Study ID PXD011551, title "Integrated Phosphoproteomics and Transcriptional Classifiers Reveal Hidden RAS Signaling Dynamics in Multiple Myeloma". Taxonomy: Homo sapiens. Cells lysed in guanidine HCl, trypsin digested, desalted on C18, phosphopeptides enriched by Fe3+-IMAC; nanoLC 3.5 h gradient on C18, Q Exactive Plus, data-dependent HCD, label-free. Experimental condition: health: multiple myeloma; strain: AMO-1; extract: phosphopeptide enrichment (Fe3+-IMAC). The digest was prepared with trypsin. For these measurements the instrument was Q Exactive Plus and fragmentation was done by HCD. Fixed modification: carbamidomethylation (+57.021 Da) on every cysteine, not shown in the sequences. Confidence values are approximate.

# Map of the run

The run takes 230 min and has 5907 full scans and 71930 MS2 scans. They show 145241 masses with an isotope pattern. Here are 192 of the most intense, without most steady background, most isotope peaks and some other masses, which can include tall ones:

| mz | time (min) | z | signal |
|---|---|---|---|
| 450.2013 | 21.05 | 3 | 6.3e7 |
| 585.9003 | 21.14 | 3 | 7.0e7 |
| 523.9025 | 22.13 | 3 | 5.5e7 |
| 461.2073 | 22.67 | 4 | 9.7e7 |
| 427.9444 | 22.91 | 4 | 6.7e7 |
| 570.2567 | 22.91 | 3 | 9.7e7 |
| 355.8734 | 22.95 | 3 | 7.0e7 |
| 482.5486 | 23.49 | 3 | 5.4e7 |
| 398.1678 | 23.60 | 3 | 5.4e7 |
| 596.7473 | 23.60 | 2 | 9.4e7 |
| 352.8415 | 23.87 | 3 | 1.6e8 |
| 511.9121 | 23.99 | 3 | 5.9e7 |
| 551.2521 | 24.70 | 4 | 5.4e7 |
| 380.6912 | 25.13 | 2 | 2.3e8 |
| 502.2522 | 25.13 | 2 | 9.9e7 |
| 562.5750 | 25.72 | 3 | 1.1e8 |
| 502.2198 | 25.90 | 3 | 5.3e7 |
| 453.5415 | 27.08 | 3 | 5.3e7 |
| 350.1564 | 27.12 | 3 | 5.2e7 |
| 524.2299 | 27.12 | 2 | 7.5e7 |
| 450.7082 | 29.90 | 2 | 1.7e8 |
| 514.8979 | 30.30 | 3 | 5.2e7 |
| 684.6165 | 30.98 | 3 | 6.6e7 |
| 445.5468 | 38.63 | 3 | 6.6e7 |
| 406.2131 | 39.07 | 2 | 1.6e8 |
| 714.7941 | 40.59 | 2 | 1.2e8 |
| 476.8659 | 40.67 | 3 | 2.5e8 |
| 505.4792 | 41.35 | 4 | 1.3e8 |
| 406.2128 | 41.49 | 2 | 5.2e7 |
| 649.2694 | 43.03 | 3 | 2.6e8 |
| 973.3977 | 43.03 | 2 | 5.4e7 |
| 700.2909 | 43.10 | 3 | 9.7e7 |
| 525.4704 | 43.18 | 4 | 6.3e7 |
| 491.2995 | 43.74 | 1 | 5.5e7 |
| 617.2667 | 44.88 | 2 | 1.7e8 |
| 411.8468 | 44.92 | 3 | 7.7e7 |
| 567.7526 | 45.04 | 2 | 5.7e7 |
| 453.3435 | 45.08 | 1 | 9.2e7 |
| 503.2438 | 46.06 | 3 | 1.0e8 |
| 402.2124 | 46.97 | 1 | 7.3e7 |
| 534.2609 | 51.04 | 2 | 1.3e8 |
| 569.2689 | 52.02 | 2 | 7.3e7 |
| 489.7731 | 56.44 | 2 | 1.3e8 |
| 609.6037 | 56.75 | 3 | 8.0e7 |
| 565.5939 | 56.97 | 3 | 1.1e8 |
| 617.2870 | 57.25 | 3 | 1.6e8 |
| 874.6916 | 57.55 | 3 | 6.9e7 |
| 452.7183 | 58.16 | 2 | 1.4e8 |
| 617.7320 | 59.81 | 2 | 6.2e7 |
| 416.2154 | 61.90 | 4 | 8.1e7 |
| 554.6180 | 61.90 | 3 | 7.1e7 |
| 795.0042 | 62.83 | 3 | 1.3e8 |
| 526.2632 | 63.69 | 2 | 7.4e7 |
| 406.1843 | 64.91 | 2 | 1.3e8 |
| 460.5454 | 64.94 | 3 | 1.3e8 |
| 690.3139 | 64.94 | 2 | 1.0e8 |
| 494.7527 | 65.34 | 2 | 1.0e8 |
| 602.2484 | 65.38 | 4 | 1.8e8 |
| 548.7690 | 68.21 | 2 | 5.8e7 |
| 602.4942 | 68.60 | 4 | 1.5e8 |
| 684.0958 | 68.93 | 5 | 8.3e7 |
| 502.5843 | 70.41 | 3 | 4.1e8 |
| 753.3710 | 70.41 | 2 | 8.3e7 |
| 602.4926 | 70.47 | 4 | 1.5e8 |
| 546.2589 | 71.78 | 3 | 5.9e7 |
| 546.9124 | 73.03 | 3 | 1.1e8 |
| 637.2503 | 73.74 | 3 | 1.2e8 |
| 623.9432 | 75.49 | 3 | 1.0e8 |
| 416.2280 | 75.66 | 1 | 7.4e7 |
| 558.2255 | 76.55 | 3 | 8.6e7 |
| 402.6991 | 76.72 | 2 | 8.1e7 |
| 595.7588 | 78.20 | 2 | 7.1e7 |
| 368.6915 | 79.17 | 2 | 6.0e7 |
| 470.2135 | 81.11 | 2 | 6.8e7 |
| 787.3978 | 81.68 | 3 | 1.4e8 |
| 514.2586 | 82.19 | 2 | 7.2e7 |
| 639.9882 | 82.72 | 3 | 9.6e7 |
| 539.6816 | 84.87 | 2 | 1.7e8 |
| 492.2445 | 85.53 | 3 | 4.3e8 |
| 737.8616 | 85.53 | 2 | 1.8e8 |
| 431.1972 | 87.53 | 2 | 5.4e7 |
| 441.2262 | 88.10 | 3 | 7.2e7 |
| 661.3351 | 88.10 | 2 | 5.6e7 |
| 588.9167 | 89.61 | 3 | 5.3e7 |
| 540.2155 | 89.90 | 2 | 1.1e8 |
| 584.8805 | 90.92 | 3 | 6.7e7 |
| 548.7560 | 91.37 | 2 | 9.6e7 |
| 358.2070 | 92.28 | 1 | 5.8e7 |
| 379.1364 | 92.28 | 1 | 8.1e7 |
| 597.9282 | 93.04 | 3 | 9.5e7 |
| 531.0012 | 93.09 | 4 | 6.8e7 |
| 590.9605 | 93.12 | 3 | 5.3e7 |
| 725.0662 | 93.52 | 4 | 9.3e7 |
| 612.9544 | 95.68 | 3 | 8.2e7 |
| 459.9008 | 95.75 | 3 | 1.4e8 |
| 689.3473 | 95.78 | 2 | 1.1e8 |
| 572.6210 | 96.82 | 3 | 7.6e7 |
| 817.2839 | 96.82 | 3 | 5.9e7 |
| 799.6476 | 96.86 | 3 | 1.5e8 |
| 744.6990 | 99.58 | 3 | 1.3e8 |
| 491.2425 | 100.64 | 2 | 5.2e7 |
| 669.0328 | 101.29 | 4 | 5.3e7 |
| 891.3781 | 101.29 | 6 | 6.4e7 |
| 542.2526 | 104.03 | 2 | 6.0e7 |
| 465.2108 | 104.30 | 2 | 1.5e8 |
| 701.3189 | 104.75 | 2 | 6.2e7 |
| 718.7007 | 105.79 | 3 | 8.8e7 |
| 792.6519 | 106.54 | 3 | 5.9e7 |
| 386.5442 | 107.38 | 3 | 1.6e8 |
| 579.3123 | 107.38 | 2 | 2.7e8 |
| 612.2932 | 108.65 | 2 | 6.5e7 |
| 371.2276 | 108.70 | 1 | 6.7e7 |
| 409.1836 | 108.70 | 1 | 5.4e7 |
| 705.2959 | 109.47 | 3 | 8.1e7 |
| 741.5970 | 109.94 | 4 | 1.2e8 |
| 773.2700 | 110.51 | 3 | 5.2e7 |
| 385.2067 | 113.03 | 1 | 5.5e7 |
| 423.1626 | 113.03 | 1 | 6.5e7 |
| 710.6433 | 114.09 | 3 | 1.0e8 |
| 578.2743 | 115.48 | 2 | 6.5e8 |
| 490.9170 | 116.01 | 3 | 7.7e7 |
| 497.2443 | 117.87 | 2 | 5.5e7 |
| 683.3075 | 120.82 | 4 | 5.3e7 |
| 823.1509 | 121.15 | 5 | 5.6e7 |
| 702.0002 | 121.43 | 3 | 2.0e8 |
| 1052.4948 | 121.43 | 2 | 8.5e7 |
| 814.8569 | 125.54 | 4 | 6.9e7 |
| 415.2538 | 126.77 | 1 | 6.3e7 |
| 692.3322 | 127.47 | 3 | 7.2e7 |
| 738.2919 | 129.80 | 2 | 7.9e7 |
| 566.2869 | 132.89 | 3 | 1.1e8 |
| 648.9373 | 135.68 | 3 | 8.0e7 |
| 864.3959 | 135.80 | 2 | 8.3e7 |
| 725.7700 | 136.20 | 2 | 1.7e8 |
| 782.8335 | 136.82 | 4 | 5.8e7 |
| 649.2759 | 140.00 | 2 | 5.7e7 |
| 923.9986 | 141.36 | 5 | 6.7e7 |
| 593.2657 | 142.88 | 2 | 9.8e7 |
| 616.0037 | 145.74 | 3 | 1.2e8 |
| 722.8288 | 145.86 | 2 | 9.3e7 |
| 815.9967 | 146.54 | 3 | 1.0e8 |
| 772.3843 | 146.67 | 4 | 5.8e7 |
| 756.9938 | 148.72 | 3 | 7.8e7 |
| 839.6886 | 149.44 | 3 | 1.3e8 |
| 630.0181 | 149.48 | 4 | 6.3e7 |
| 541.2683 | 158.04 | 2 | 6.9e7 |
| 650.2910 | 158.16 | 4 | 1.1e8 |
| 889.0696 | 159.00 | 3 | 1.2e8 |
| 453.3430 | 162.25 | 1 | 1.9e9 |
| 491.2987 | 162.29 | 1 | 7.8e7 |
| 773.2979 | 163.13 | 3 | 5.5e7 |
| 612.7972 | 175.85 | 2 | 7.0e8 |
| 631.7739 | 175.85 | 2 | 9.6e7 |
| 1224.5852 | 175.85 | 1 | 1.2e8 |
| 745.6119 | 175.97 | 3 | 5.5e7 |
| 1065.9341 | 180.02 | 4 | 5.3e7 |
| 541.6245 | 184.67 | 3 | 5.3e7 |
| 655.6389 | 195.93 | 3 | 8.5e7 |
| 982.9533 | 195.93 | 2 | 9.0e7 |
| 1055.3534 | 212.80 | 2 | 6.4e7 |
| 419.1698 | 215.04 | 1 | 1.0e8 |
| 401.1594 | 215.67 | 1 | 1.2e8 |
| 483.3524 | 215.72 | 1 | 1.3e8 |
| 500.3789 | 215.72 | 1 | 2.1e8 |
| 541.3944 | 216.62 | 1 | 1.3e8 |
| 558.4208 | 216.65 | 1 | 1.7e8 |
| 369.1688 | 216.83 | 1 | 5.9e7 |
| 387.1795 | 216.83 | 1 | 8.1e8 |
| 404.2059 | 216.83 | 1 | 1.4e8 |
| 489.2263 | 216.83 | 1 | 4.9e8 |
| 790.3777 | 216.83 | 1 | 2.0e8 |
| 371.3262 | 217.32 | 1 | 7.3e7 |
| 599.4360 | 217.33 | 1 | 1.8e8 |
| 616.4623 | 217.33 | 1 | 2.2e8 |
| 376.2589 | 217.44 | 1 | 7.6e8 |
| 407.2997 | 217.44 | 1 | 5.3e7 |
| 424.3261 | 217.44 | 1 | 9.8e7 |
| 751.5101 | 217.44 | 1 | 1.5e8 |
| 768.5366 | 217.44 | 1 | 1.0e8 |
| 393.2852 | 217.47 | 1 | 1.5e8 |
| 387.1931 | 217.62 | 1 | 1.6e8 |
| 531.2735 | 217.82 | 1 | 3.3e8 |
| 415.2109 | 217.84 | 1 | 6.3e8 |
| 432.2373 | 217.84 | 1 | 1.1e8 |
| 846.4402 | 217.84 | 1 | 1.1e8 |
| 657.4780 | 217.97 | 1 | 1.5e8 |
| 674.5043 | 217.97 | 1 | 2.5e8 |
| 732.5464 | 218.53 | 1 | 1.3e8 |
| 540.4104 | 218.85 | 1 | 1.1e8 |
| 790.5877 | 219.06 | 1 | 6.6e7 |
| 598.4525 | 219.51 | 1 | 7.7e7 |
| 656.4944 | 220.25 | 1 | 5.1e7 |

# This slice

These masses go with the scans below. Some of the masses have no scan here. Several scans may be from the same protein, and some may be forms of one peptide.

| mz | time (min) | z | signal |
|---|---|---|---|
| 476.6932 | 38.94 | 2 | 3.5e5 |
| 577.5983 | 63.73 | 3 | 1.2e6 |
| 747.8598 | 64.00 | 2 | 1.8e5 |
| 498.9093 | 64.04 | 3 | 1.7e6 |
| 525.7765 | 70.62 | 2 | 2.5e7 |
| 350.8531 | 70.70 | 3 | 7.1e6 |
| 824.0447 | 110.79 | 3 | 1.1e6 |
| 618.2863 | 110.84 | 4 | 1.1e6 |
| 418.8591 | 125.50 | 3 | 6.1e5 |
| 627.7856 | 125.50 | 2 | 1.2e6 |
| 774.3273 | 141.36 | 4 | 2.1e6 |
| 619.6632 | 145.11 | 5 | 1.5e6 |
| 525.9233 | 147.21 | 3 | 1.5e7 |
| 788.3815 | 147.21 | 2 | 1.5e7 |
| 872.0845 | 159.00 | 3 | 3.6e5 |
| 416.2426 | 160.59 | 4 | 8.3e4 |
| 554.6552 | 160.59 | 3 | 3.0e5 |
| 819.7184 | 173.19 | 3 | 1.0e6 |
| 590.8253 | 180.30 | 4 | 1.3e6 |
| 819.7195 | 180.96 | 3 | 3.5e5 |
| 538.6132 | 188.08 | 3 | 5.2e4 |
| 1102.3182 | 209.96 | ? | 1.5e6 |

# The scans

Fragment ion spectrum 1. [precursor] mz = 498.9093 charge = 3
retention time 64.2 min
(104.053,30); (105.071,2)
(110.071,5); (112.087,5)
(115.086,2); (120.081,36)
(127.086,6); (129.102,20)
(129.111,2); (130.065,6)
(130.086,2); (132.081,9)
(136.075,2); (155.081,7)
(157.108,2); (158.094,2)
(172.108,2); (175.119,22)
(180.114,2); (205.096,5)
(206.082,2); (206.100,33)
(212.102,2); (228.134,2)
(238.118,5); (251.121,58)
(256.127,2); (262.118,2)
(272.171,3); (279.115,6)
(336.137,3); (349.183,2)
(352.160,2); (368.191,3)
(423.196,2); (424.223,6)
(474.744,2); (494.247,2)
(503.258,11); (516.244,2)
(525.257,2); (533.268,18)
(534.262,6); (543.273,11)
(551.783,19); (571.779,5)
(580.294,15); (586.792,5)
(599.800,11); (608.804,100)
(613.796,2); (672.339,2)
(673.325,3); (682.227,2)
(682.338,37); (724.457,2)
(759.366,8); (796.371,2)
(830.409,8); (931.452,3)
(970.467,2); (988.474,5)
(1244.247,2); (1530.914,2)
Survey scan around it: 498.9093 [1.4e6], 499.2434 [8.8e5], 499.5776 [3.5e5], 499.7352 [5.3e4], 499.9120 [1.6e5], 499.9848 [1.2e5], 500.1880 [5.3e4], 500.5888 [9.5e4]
Suggested sequence: MFGGPGTASRPSSSR (prob. 99%)
From: Vimentin (VIM, P08670)
Identified fragments:
175.119	y1
349.183	y3
533.268	y5
424.223	y8^2+
474.744	y9^2+
503.258	y10^2+
551.783	y11^2+
580.294	y12^2+
608.804	y13^2+
682.338	y14^2+
279.115	b2
336.137	b3
157.108	y1-H2O
158.094	y1-NH3
516.244	y5-NH3
672.339	y6-NH3
759.366	y7-NH3
830.409	y8-NH3
931.452	y9-NH3
988.474	y10-NH3
494.247	y10-H2O^2+
543.273	y11-NH3^2+
571.779	y12-NH3^2+
599.800	y13-H2O^2+
251.121	a2
127.086	int. GP-CO
155.081	int. GP
205.096	int. FG
212.102	int. GGP
238.118	int. PGT-H2O
256.127	int. PGT
262.118	int. FGG
104.053	imm(M)
112.087	imm(R-NH3)
120.081	imm(F)

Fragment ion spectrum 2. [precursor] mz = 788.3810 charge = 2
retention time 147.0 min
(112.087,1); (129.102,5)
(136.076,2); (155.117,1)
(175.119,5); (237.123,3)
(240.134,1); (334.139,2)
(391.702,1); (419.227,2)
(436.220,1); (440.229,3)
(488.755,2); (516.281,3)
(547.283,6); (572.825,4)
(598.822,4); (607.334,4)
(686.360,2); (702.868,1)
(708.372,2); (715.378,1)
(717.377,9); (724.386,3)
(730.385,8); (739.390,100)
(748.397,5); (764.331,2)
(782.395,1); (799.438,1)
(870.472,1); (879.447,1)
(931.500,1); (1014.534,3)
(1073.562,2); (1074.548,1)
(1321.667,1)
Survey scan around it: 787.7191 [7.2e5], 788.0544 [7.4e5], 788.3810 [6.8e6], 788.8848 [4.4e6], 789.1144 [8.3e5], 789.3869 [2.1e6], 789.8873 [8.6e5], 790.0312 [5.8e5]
Suggested sequence: TYS[+79.9663]LGSALRPSTSR (prob. 85%)
From: Vimentin (VIM, P08670)
Identified fragments:
175.119	y1
547.283	y5
516.281	y10^2+
572.825	y11^2+
686.360	y6-NH3
799.438	y7-NH3
870.472	y8-NH3
1014.534	y10-NH3
607.334	y12-H3PO4^2+
334.139	b3-H3PO4
931.500	b9-H3PO4
237.123	a2
739.390	precursor-H3PO4^2+
112.087	imm(R-NH3)
136.076	imm(Y)

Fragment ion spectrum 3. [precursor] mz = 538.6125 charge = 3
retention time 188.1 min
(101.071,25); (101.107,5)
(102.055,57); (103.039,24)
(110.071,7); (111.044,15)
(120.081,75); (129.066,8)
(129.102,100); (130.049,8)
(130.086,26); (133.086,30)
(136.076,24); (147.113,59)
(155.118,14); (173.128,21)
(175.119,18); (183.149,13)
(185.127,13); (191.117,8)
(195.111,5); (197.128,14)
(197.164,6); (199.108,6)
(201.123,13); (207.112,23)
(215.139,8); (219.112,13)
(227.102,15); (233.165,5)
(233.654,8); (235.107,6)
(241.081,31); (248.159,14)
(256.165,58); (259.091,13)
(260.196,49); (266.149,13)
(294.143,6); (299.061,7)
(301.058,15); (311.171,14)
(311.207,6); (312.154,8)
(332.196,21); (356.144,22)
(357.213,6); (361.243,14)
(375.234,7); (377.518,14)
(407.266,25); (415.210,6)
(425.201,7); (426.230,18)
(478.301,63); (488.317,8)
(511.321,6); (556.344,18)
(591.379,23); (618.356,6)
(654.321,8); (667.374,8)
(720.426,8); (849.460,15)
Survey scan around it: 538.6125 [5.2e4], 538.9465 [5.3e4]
Suggested sequence: KVES[+79.9663]LQEEIAFLK (prob. 99%)
From: Vimentin (VIM, P08670)
Identified fragments:
147.113	y1
260.196	y2
407.266	y3
478.301	y4
591.379	y5
720.426	y6
849.460	y7
357.213	b3
129.102	y1-H2O
130.086	y1-NH3
426.230	b4-H3PO4
667.374	b6-H3PO4
101.107	a1
332.196	int. IAF
101.071	imm(Q)
102.055	imm(E)
120.081	imm(F)

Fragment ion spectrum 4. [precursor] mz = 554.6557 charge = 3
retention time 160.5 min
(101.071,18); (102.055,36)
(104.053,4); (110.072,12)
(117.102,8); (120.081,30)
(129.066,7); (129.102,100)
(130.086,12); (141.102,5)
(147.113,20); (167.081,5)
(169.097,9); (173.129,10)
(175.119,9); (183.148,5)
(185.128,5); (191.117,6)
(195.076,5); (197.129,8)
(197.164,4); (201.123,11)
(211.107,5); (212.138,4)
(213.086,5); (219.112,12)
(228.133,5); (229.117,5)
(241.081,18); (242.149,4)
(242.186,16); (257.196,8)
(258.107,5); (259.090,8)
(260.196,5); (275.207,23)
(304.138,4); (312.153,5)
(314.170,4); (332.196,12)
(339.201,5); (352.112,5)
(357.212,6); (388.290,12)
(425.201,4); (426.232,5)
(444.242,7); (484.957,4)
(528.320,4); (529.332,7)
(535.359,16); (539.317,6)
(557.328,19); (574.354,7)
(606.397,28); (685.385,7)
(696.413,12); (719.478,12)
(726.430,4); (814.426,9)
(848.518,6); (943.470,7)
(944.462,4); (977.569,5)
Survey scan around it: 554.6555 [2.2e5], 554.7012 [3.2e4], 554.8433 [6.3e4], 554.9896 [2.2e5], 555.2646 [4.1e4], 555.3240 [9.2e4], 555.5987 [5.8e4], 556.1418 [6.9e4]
Suggested sequence: KVESLQEEIAFLKK (prob. 99%)
From: Vimentin (VIM, P08670)
Identified fragments:
147.113	y1
275.207	y2
388.290	y3
535.359	y4
606.397	y5
719.478	y6
848.518	y7
977.569	y8
357.212	b3
444.242	b4
557.328	b5
685.385	b6
814.426	b7
943.470	b8
129.102	y1-H2O
130.086	y1-NH3
257.196	y2-H2O
339.201	b3-H2O
426.232	b4-H2O
539.317	b5-H2O
529.332	a5
314.170	int. EIA
332.196	int. IAF
101.071	imm(Q)
102.055	imm(E)
120.081	imm(F)

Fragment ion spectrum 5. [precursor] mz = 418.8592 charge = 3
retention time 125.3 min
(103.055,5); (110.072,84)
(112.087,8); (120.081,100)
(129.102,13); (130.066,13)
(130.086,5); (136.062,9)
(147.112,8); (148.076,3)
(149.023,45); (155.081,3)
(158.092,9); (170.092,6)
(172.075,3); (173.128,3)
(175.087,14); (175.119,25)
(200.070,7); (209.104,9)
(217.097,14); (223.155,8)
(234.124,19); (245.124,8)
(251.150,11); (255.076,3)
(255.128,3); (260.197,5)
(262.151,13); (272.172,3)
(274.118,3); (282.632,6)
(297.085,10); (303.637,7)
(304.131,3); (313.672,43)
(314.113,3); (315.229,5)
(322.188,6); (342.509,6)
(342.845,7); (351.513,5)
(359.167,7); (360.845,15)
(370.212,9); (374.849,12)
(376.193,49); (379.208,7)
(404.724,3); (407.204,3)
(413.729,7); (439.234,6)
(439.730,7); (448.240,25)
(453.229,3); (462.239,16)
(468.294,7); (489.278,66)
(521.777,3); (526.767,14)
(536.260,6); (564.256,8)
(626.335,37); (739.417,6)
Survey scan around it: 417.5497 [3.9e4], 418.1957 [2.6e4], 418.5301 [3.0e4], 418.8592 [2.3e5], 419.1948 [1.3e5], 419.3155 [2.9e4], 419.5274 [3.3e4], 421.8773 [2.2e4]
Suggested sequence: NFS[+79.9663]SLHLNSR (prob. 85%); NFSS[+79.9663]LHLNSR (prob. 10%)
The site of the modification is ambiguous.
From: Mitogen-activated protein kinase kinase kinase 20 (MAP3K20, Q9NYL2)
Identified fragments (first sequence):
175.119	y1
262.151	y2
376.193	y3
489.278	y4
626.335	y5
313.672	y5^2+
739.417	y6
370.212	y6^2+
413.729	y7^2+
158.092	y1-NH3
245.124	y2-NH3
359.167	y3-NH3
404.724	y7-H2O^2+
448.240	y8-H3PO4^2+
521.777	y9-H3PO4^2+
234.124	a2
223.155	int. LH-CO
251.150	int. LH
110.072	imm(H)
112.087	imm(R-NH3)
120.081	imm(F)

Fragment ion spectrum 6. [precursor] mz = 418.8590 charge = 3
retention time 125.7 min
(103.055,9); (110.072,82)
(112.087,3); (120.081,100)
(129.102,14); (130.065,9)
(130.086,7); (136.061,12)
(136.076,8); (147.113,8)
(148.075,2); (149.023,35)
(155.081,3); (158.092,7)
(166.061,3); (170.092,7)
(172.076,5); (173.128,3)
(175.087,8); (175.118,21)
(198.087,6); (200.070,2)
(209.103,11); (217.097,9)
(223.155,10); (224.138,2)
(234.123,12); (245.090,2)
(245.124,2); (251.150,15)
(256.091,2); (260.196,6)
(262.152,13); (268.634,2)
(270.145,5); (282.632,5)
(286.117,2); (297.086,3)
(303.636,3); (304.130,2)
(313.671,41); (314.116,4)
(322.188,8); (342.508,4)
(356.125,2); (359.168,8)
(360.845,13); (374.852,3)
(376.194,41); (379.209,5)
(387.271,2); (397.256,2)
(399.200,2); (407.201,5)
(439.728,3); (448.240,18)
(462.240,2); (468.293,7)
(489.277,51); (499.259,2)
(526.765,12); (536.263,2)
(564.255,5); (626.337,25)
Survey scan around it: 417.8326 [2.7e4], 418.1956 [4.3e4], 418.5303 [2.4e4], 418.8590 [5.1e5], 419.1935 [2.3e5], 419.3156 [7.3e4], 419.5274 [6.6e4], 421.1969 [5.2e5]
Same precursor as scan 5 and at about the same time. Shared peaks include that scan's y1, y2, y3, y4, y5 and y5^2+.
Suggested sequence: NFS[+79.9663]SLHLNSR (prob. 80%); NFSS[+79.9663]LHLNSR (prob. 20%)
The site of the modification is ambiguous.
From: Mitogen-activated protein kinase kinase kinase 20 (MAP3K20, Q9NYL2)
Identified fragments (first sequence):
175.118	y1
262.152	y2
376.194	y3
489.277	y4
626.337	y5
313.671	y5^2+
158.092	y1-NH3
245.124	y2-NH3
359.168	y3-NH3
448.240	y8-H3PO4^2+
245.090	b2-NH3
234.123	a2
223.155	int. LH-CO
251.150	int. LH
110.072	imm(H)
112.087	imm(R-NH3)
120.081	imm(F)

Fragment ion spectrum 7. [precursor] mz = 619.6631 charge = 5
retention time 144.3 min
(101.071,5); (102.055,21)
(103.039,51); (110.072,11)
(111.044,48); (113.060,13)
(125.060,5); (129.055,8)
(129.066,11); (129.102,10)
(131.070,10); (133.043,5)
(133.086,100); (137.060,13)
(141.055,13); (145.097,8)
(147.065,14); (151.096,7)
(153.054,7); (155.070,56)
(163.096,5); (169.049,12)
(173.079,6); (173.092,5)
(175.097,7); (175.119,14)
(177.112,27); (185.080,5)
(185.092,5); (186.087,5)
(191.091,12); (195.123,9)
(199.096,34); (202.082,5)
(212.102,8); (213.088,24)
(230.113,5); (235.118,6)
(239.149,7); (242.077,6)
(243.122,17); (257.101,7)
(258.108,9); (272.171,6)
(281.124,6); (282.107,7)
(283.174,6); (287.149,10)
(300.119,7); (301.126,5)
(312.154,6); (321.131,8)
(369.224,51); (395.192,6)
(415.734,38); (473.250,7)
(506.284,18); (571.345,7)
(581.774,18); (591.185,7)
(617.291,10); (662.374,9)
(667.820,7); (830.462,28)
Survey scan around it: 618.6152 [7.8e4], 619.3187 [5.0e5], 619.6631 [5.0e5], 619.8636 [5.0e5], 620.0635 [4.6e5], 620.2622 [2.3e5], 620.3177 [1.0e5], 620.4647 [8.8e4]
Suggested sequence: AGEPNSPDAEEANS[+79.9663]PDVTAGCDPAGVHPPR (prob. 45%); AGEPNS[+79.9663]PDAEEANSPDVTAGCDPAGVHPPR (prob. 40%)
The site of the modification is ambiguous.
From: RNA cytosine C(5)-methyltransferase NSUN2 (NSUN2, Q08J23)
Identified fragments (first sequence):
175.119	y1
272.171	y2
369.224	y3
506.284	y4
662.374	y6
830.462	y8
415.734	y8^2+
473.250	y9^2+
581.774	y11^2+
617.291	y12^2+
667.820	y13^2+
129.066	b2
258.108	b3
101.071	a2
230.113	a3
282.107	int. SPD-H2O
300.119	int. SPD
312.154	int. PDV
102.055	imm(E)
110.072	imm(H)
133.043	imm(C(cam))

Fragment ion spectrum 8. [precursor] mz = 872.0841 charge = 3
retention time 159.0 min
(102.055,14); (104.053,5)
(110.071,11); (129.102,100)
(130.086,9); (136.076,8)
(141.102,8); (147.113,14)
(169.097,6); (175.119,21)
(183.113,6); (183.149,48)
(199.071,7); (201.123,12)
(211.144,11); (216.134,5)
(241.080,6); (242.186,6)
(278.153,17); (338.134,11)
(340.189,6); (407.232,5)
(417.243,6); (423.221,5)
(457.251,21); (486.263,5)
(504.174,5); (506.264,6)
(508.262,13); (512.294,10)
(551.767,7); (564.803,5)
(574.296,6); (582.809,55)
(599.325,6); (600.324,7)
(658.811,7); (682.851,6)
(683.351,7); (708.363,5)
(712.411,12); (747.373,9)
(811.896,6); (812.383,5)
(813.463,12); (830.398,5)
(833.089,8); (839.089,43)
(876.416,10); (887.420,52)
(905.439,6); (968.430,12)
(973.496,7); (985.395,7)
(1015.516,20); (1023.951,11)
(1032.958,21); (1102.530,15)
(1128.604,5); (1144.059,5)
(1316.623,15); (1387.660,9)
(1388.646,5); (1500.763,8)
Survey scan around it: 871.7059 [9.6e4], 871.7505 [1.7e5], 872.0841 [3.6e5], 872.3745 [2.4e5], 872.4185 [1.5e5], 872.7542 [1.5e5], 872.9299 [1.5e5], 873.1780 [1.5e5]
Suggested sequence: RQVQSLTCEVDALKGT[+79.9663]NESLER at M+1 (prob. 85%); RQVQSLTCEVDALKGTNES[+79.9663]LER at M+1 (prob. 15%)
The site of the modification is ambiguous.
From: Vimentin (VIM, P08670)
Identified fragments (first sequence):
175.119	y1
417.243	y3
985.395	y8
512.294	b4
599.325	b5
712.411	b6
813.463	b7
407.232	b7^2+
973.496	b8
1102.530	b9
551.767	b9^2+
1316.623	b11
658.811	b11^2+
1387.660	b12
486.263	y4-H2O
830.398	y7-H3PO4
887.420	y8-H3PO4
1015.516	y9-H3PO4
508.262	y9-H3PO4^2+
1128.604	y10-H3PO4
564.803	y10-H3PO4^2+
600.324	y11-H3PO4^2+
839.089	precursor-H3PO4^3+
504.174	int. CEVD
102.055	imm(E)

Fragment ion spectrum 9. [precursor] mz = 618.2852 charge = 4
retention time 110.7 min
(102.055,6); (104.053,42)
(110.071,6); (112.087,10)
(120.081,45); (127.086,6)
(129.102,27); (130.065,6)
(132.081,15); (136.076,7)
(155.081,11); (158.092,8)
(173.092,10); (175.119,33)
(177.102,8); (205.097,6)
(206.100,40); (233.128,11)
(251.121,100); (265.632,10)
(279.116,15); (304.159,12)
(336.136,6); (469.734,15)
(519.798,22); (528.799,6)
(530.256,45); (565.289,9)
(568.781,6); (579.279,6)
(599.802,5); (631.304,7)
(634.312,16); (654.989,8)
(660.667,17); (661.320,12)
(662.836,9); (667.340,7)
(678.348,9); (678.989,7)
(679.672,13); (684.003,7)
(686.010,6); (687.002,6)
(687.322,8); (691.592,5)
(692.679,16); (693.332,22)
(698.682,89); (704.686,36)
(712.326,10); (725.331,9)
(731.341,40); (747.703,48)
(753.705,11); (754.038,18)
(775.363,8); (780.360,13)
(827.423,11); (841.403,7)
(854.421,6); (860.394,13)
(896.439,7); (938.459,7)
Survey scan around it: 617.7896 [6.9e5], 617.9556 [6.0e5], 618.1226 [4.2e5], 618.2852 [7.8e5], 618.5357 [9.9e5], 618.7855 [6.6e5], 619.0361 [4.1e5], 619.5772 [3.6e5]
Suggested sequence: MFGGPGTAS[+79.9663]RPSSSRSYVTTSTR (prob. 15%); MFGGPGTASRPSSSRS[+79.9663]YVTTSTR (prob. 15%); MFGGPGTASRPS[+79.9663]SSRSYVTTSTR (prob. 15%); MFGGPGT[+79.9663]ASRPSSSRSYVTTSTR (prob. 10%)
The site of the modification is ambiguous.
From: Vimentin (VIM, P08670), if the peptide is right
Identified fragments (first sequence):
175.119	y1
565.289	y5
827.423	y7
693.332	y19^3+
712.326	y20^3+
731.341	y21^3+
780.360	y22^3+
279.116	b2
336.136	b3
158.092	y1-NH3
896.439	y8-H2O
251.121	a2
104.053	imm(M)
112.087	imm(R-NH3)
120.081	imm(F)
136.076	imm(Y)

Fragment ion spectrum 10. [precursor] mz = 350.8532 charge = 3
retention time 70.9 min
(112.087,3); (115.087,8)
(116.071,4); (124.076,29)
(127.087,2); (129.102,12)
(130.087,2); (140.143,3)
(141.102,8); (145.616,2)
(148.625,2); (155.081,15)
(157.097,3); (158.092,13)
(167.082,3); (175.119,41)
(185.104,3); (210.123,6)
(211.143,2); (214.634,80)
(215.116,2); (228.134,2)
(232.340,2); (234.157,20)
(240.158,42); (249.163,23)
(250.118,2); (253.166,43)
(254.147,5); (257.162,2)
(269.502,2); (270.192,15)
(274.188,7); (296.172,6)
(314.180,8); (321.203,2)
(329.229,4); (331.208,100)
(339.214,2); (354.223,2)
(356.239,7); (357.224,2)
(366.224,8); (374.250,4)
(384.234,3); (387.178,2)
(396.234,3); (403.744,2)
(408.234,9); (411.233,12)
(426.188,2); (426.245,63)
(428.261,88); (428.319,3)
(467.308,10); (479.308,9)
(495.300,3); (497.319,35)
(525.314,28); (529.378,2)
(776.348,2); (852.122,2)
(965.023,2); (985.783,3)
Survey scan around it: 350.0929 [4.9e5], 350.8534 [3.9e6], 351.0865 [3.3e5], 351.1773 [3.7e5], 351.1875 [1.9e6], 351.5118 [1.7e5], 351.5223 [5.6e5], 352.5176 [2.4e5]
Suggested sequence: LRSS[+79.9663]VPGVR (prob. 90%); LRS[+79.9663]SVPGVR (prob. 10%)
The site of the modification is ambiguous.
From: Vimentin (VIM, P08670)
Identified fragments (first sequence):
175.119	y1
274.188	y2
331.208	y3
428.261	y4
214.634	y4^2+
270.192	b2
357.224	b3
158.092	y1-NH3
257.162	y2-NH3
314.180	y3-NH3
411.233	y4-NH3
253.166	b2-NH3
127.087	b2-NH3^2+
339.214	b3-H2O
426.245	b4-H3PO4
525.314	b5-H3PO4
329.229	a3
129.102	int. GV-CO
155.081	int. PG
157.097	int. GV
112.087	imm(R-NH3)

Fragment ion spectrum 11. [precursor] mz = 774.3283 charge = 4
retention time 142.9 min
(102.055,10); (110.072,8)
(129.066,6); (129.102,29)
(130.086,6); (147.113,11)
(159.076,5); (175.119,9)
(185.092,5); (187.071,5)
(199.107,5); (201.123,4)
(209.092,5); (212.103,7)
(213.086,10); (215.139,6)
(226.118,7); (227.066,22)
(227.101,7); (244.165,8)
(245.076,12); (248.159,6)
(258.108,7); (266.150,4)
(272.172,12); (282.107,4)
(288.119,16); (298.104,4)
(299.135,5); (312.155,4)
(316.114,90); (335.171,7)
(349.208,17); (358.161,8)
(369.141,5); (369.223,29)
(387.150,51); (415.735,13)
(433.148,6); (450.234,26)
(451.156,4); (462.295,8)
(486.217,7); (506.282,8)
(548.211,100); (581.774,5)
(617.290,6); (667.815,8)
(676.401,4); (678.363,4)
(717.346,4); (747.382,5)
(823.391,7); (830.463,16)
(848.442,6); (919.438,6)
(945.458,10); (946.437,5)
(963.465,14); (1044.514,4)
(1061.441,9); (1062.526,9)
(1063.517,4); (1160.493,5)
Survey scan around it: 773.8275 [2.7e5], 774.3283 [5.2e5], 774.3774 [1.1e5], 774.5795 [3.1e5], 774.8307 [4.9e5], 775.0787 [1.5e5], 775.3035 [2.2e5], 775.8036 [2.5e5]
Suggested sequence: AGEPNSPDAEEANS[+79.9663]PDVTAGCDPAGVHPPR (prob. 45%); AGEPNS[+79.9663]PDAEEANSPDVTAGCDPAGVHPPR (prob. 40%)
The site of the modification is ambiguous.
From: RNA cytosine C(5)-methyltransferase NSUN2 (NSUN2, Q08J23)
Identified fragments (first sequence):
175.119	y1
272.172	y2
369.223	y3
506.282	y4
830.463	y8
415.735	y8^2+
581.774	y11^2+
617.290	y12^2+
667.815	y13^2+
717.346	y14^2+
823.391	y16^2+
129.066	b2
258.108	b3
102.055	imm(E)
110.072	imm(H)

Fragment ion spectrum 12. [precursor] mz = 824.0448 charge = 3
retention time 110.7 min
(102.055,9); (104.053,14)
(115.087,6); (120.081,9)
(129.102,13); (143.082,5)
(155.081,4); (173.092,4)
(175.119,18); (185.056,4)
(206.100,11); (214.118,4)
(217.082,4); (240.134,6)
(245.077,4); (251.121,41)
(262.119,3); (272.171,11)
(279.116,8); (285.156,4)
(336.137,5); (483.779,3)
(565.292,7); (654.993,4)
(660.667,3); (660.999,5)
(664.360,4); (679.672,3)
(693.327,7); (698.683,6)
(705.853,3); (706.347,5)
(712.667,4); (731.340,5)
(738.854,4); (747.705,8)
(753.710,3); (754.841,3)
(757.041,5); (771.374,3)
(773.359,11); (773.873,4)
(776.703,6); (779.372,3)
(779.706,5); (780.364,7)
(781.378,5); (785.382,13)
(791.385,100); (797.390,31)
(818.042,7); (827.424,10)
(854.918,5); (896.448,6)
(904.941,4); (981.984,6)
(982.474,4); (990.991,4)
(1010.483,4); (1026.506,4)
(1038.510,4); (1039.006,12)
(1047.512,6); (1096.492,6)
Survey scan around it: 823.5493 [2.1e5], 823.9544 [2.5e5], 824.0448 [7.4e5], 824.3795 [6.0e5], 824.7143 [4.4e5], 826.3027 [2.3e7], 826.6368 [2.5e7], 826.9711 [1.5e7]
Compared with scan 1, this peptide measures about 975.41 Da heavier. Shared peaks include that scan's b2, b3 and y1.
Suggested sequence: MFGGPGTASRPSSSRS[+79.9663]YVTTSTR (prob. 80%)
From: Vimentin (VIM, P08670), if the peptide is right
Identified fragments:
175.119	y1
565.292	y5
664.360	y6
827.424	y7
754.841	y13^2+
731.340	y21^3+
780.364	y22^3+
279.116	b2
336.137	b3
738.854	b15^2+
896.448	y8-H3PO4
705.853	y13-H3PO4^2+
1047.512	y21-H3PO4^2+
773.359	b16-H3PO4^2+
251.121	a2
791.385	precursor-H3PO4^3+
818.042	precursor-H2O^3+
155.081	int. GP
173.092	int. TA
262.119	int. FGG
104.053	imm(M)
120.081	imm(F)

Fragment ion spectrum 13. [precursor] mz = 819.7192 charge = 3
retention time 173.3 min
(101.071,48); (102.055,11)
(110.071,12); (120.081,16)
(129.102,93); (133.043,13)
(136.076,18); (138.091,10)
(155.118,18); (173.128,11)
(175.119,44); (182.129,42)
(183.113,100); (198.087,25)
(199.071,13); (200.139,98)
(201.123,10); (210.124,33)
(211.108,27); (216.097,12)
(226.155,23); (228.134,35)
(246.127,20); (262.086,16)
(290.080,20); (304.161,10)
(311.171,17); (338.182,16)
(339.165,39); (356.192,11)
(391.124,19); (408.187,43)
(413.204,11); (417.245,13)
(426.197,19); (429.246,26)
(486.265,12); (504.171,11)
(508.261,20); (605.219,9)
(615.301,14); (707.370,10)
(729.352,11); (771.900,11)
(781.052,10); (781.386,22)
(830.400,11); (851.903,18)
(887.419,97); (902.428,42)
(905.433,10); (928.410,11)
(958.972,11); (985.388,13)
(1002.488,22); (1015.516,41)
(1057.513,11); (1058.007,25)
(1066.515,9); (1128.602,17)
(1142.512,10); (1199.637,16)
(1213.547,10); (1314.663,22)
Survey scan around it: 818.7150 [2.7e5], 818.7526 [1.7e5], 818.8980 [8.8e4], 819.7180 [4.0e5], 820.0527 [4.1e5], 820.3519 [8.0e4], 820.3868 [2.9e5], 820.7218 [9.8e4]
Suggested sequence: QVQSLTCEVDALKGTNES[+79.9663]LER (prob. 99%)
From: Vimentin (VIM, P08670)
Identified fragments:
175.119	y1
304.161	y2
417.245	y3
228.134	b2
356.192	b3
486.265	y4-H3PO4
729.352	y6-H3PO4
830.400	y7-H3PO4
887.419	y8-H3PO4
1015.516	y9-H3PO4
508.261	y9-H3PO4^2+
1128.602	y10-H3PO4
1199.637	y11-H3PO4
1314.663	y12-H3PO4
707.370	y13-H3PO4^2+
851.903	y15-H3PO4^2+
902.428	y16-H3PO4^2+
958.972	y17-H3PO4^2+
1002.488	y18-H3PO4^2+
1066.515	y19-H3PO4^2+
210.124	b2-H2O
211.108	b2-NH3
338.182	b3-H2O
339.165	b3-NH3
426.197	b4-NH3
928.410	b8-H2O
1142.512	b10-H2O
1213.547	b11-H2O
101.071	a1
200.139	a2
173.128	int. SL-CO
183.113	int. SL-H2O
198.087	int. QS-H2O
201.123	int. SL
216.097	int. QS
262.086	int. TC
290.080	int. CE
102.055	imm(E)
133.043	imm(C(cam))

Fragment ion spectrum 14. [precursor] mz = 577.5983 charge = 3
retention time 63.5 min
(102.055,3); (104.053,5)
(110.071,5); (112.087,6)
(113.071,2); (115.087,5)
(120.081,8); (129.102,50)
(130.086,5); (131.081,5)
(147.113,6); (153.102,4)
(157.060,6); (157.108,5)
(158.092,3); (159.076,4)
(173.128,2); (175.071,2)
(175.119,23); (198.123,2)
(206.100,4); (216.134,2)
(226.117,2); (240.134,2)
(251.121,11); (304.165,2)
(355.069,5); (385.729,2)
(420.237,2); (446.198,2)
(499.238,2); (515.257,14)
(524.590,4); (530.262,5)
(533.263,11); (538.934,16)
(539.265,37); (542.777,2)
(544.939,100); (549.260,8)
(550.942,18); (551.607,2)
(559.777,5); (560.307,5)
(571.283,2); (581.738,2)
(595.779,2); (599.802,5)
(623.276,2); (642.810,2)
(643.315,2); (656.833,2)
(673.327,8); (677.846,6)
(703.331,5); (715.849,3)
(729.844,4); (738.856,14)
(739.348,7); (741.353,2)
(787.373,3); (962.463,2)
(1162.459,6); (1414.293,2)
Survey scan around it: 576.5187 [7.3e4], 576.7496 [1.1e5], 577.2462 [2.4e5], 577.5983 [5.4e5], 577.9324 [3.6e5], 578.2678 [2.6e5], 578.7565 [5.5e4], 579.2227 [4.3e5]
Suggested sequence: RMFGGPGTASRPSSS[+79.9663]R (prob. 40%); RMFGGPGTASRPS[+79.9663]SSR (prob. 40%); RMFGGPGTASRPSS[+79.9663]SR (prob. 15%)
The site of the modification is ambiguous.
From: Vimentin (VIM, P08670)
Identified fragments (first sequence):
175.119	y1
549.260	b5
703.331	b7
962.463	b10
559.777	b11^2+
157.108	y1-H2O
158.092	y1-NH3
515.257	y5-H3PO4
542.777	y11-H3PO4^2+
571.283	y12-H3PO4^2+
673.327	y14-H3PO4^2+
738.856	y15-H3PO4^2+
599.802	b12-NH3^2+
642.810	b13-H2O^2+
643.315	b13-NH3^2+
729.844	b15-H3PO4^2+
544.939	precursor-H3PO4^3+
131.081	int. GT-CO
157.060	int. SS-H2O
159.076	int. GT
175.071	int. SS
104.053	imm(M)
112.087	imm(R-NH3)
120.081	imm(F)

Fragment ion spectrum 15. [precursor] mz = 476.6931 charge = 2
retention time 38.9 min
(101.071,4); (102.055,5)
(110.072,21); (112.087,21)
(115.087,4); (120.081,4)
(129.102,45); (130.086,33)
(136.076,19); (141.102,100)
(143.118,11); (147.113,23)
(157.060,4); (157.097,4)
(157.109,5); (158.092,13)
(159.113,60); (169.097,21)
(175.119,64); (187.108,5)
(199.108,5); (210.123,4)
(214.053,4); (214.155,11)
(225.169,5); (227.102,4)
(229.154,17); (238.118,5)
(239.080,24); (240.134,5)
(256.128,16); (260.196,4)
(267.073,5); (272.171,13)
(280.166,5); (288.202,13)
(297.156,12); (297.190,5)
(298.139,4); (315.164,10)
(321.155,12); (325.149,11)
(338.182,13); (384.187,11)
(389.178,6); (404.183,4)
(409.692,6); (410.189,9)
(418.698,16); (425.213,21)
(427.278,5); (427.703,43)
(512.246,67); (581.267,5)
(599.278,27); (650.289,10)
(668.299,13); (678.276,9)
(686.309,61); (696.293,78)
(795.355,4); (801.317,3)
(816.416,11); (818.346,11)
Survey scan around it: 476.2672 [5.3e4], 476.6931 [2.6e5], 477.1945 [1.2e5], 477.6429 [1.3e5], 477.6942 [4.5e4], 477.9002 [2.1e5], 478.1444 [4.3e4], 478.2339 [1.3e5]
Suggested sequence: S[+79.9663]VSSSSYR (prob. 98%)
From: Vimentin (VIM, P08670)
Identified fragments:
175.119	y1
338.182	y2
425.213	y3
512.246	y4
599.278	y5
686.309	y6
267.073	b2
157.109	y1-H2O
158.092	y1-NH3
321.155	y2-NH3
581.267	y5-H2O
668.299	y6-H2O
384.187	y7-H2O^2+
169.097	b2-H3PO4
256.128	b3-H3PO4
239.080	a2
427.703	precursor-H3PO4^2+
112.087	imm(R-NH3)
136.076	imm(Y)

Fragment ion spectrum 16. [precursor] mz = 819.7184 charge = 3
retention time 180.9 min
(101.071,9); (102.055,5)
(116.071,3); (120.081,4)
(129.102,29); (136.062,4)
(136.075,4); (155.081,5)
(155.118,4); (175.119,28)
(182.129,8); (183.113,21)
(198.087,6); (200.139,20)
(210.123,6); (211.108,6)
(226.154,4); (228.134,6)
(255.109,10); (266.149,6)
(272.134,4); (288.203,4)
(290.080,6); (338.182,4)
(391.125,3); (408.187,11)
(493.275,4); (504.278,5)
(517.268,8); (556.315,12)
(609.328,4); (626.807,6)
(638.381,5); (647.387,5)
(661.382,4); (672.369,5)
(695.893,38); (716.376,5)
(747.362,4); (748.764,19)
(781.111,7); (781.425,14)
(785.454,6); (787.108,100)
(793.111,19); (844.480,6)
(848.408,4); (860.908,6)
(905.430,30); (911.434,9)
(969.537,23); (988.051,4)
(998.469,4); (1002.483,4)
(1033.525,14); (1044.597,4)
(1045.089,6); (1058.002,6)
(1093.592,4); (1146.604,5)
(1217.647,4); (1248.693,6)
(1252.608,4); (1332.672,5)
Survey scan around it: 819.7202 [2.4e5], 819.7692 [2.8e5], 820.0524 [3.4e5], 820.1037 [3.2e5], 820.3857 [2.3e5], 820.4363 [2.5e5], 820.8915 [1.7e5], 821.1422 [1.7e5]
Suggested sequence: QVQS[+79.9663]LTCEVDALKGTNESLER (prob. 98%)
From: Vimentin (VIM, P08670)
Identified fragments:
175.119	y1
504.278	y4
747.362	y6
848.408	y7
905.430	y8
1033.525	y9
517.268	y9^2+
1146.604	y10
1217.647	y11
609.328	y11^2+
1332.672	y12
716.376	y13^2+
860.908	y15^2+
911.434	y16^2+
228.134	b2
1002.483	y18-H3PO4^2+
210.123	b2-H2O
211.108	b2-NH3
338.182	b3-H2O
101.071	a1
200.139	a2
391.125	int. TCE
102.055	imm(E)

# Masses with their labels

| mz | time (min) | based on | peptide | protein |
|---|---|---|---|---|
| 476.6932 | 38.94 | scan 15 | S[+79.9663]VSSSSYR | VIM |
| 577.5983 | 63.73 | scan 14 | RMFGGPGTASRPSSS[+79.9663]R (site uncertain) | VIM |
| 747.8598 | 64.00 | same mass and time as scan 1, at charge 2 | MFGGPGTASRPSSSR | VIM |
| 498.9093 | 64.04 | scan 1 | MFGGPGTASRPSSSR | VIM |
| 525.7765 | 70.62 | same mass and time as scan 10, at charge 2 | LRSS[+79.9663]VPGVR (site uncertain) | VIM |
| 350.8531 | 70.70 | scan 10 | LRSS[+79.9663]VPGVR (site uncertain) | VIM |
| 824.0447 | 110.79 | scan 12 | MFGGPGTASRPSSSRS[+79.9663]YVTTSTR (uncertain) | VIM, if the peptide is right |
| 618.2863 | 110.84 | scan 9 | MFGGPGTAS[+79.9663]RPSSSRSYVTTSTR (only a guess) | VIM, if the peptide is right |
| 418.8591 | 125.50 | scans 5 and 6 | NFS[+79.9663]SLHLNSR (site uncertain) | MAP3K20 |
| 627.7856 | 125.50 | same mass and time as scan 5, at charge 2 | NFS[+79.9663]SLHLNSR (site uncertain) | MAP3K20 |
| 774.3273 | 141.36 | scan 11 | AGEPNSPDAEEANS[+79.9663]PDVTAGCDPAGVHPPR (site uncertain) | NSUN2 |
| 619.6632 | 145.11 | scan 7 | AGEPNSPDAEEANS[+79.9663]PDVTAGCDPAGVHPPR (site uncertain) | NSUN2 |
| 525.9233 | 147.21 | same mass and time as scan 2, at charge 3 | TYS[+79.9663]LGSALRPSTSR | VIM |
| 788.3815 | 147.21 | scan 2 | TYS[+79.9663]LGSALRPSTSR | VIM |
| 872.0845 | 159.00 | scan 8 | RQVQSLTCEVDALKGT[+79.9663]NESLER at M+1 (site uncertain) | VIM |
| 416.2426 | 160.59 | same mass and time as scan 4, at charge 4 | KVESLQEEIAFLKK | VIM |
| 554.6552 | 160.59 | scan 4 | KVESLQEEIAFLKK | VIM |
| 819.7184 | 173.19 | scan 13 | QVQSLTCEVDALKGTNES[+79.9663]LER | VIM |
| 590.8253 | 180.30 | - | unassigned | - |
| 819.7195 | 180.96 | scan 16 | QVQS[+79.9663]LTCEVDALKGTNESLER | VIM |
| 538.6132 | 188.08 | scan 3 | KVES[+79.9663]LQEEIAFLK | VIM |
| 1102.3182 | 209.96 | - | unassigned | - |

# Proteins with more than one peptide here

- Scans 1, 2, 3, 4, 8, 10, 13, 14, 15 and 16: 9 peptides of Vimentin (VIM, P08670). These scans cover residues 5-28, 37-50, 70-78, 223-236 and 321-342 of its 466 residues. Scans 9 and 12 may belong here too.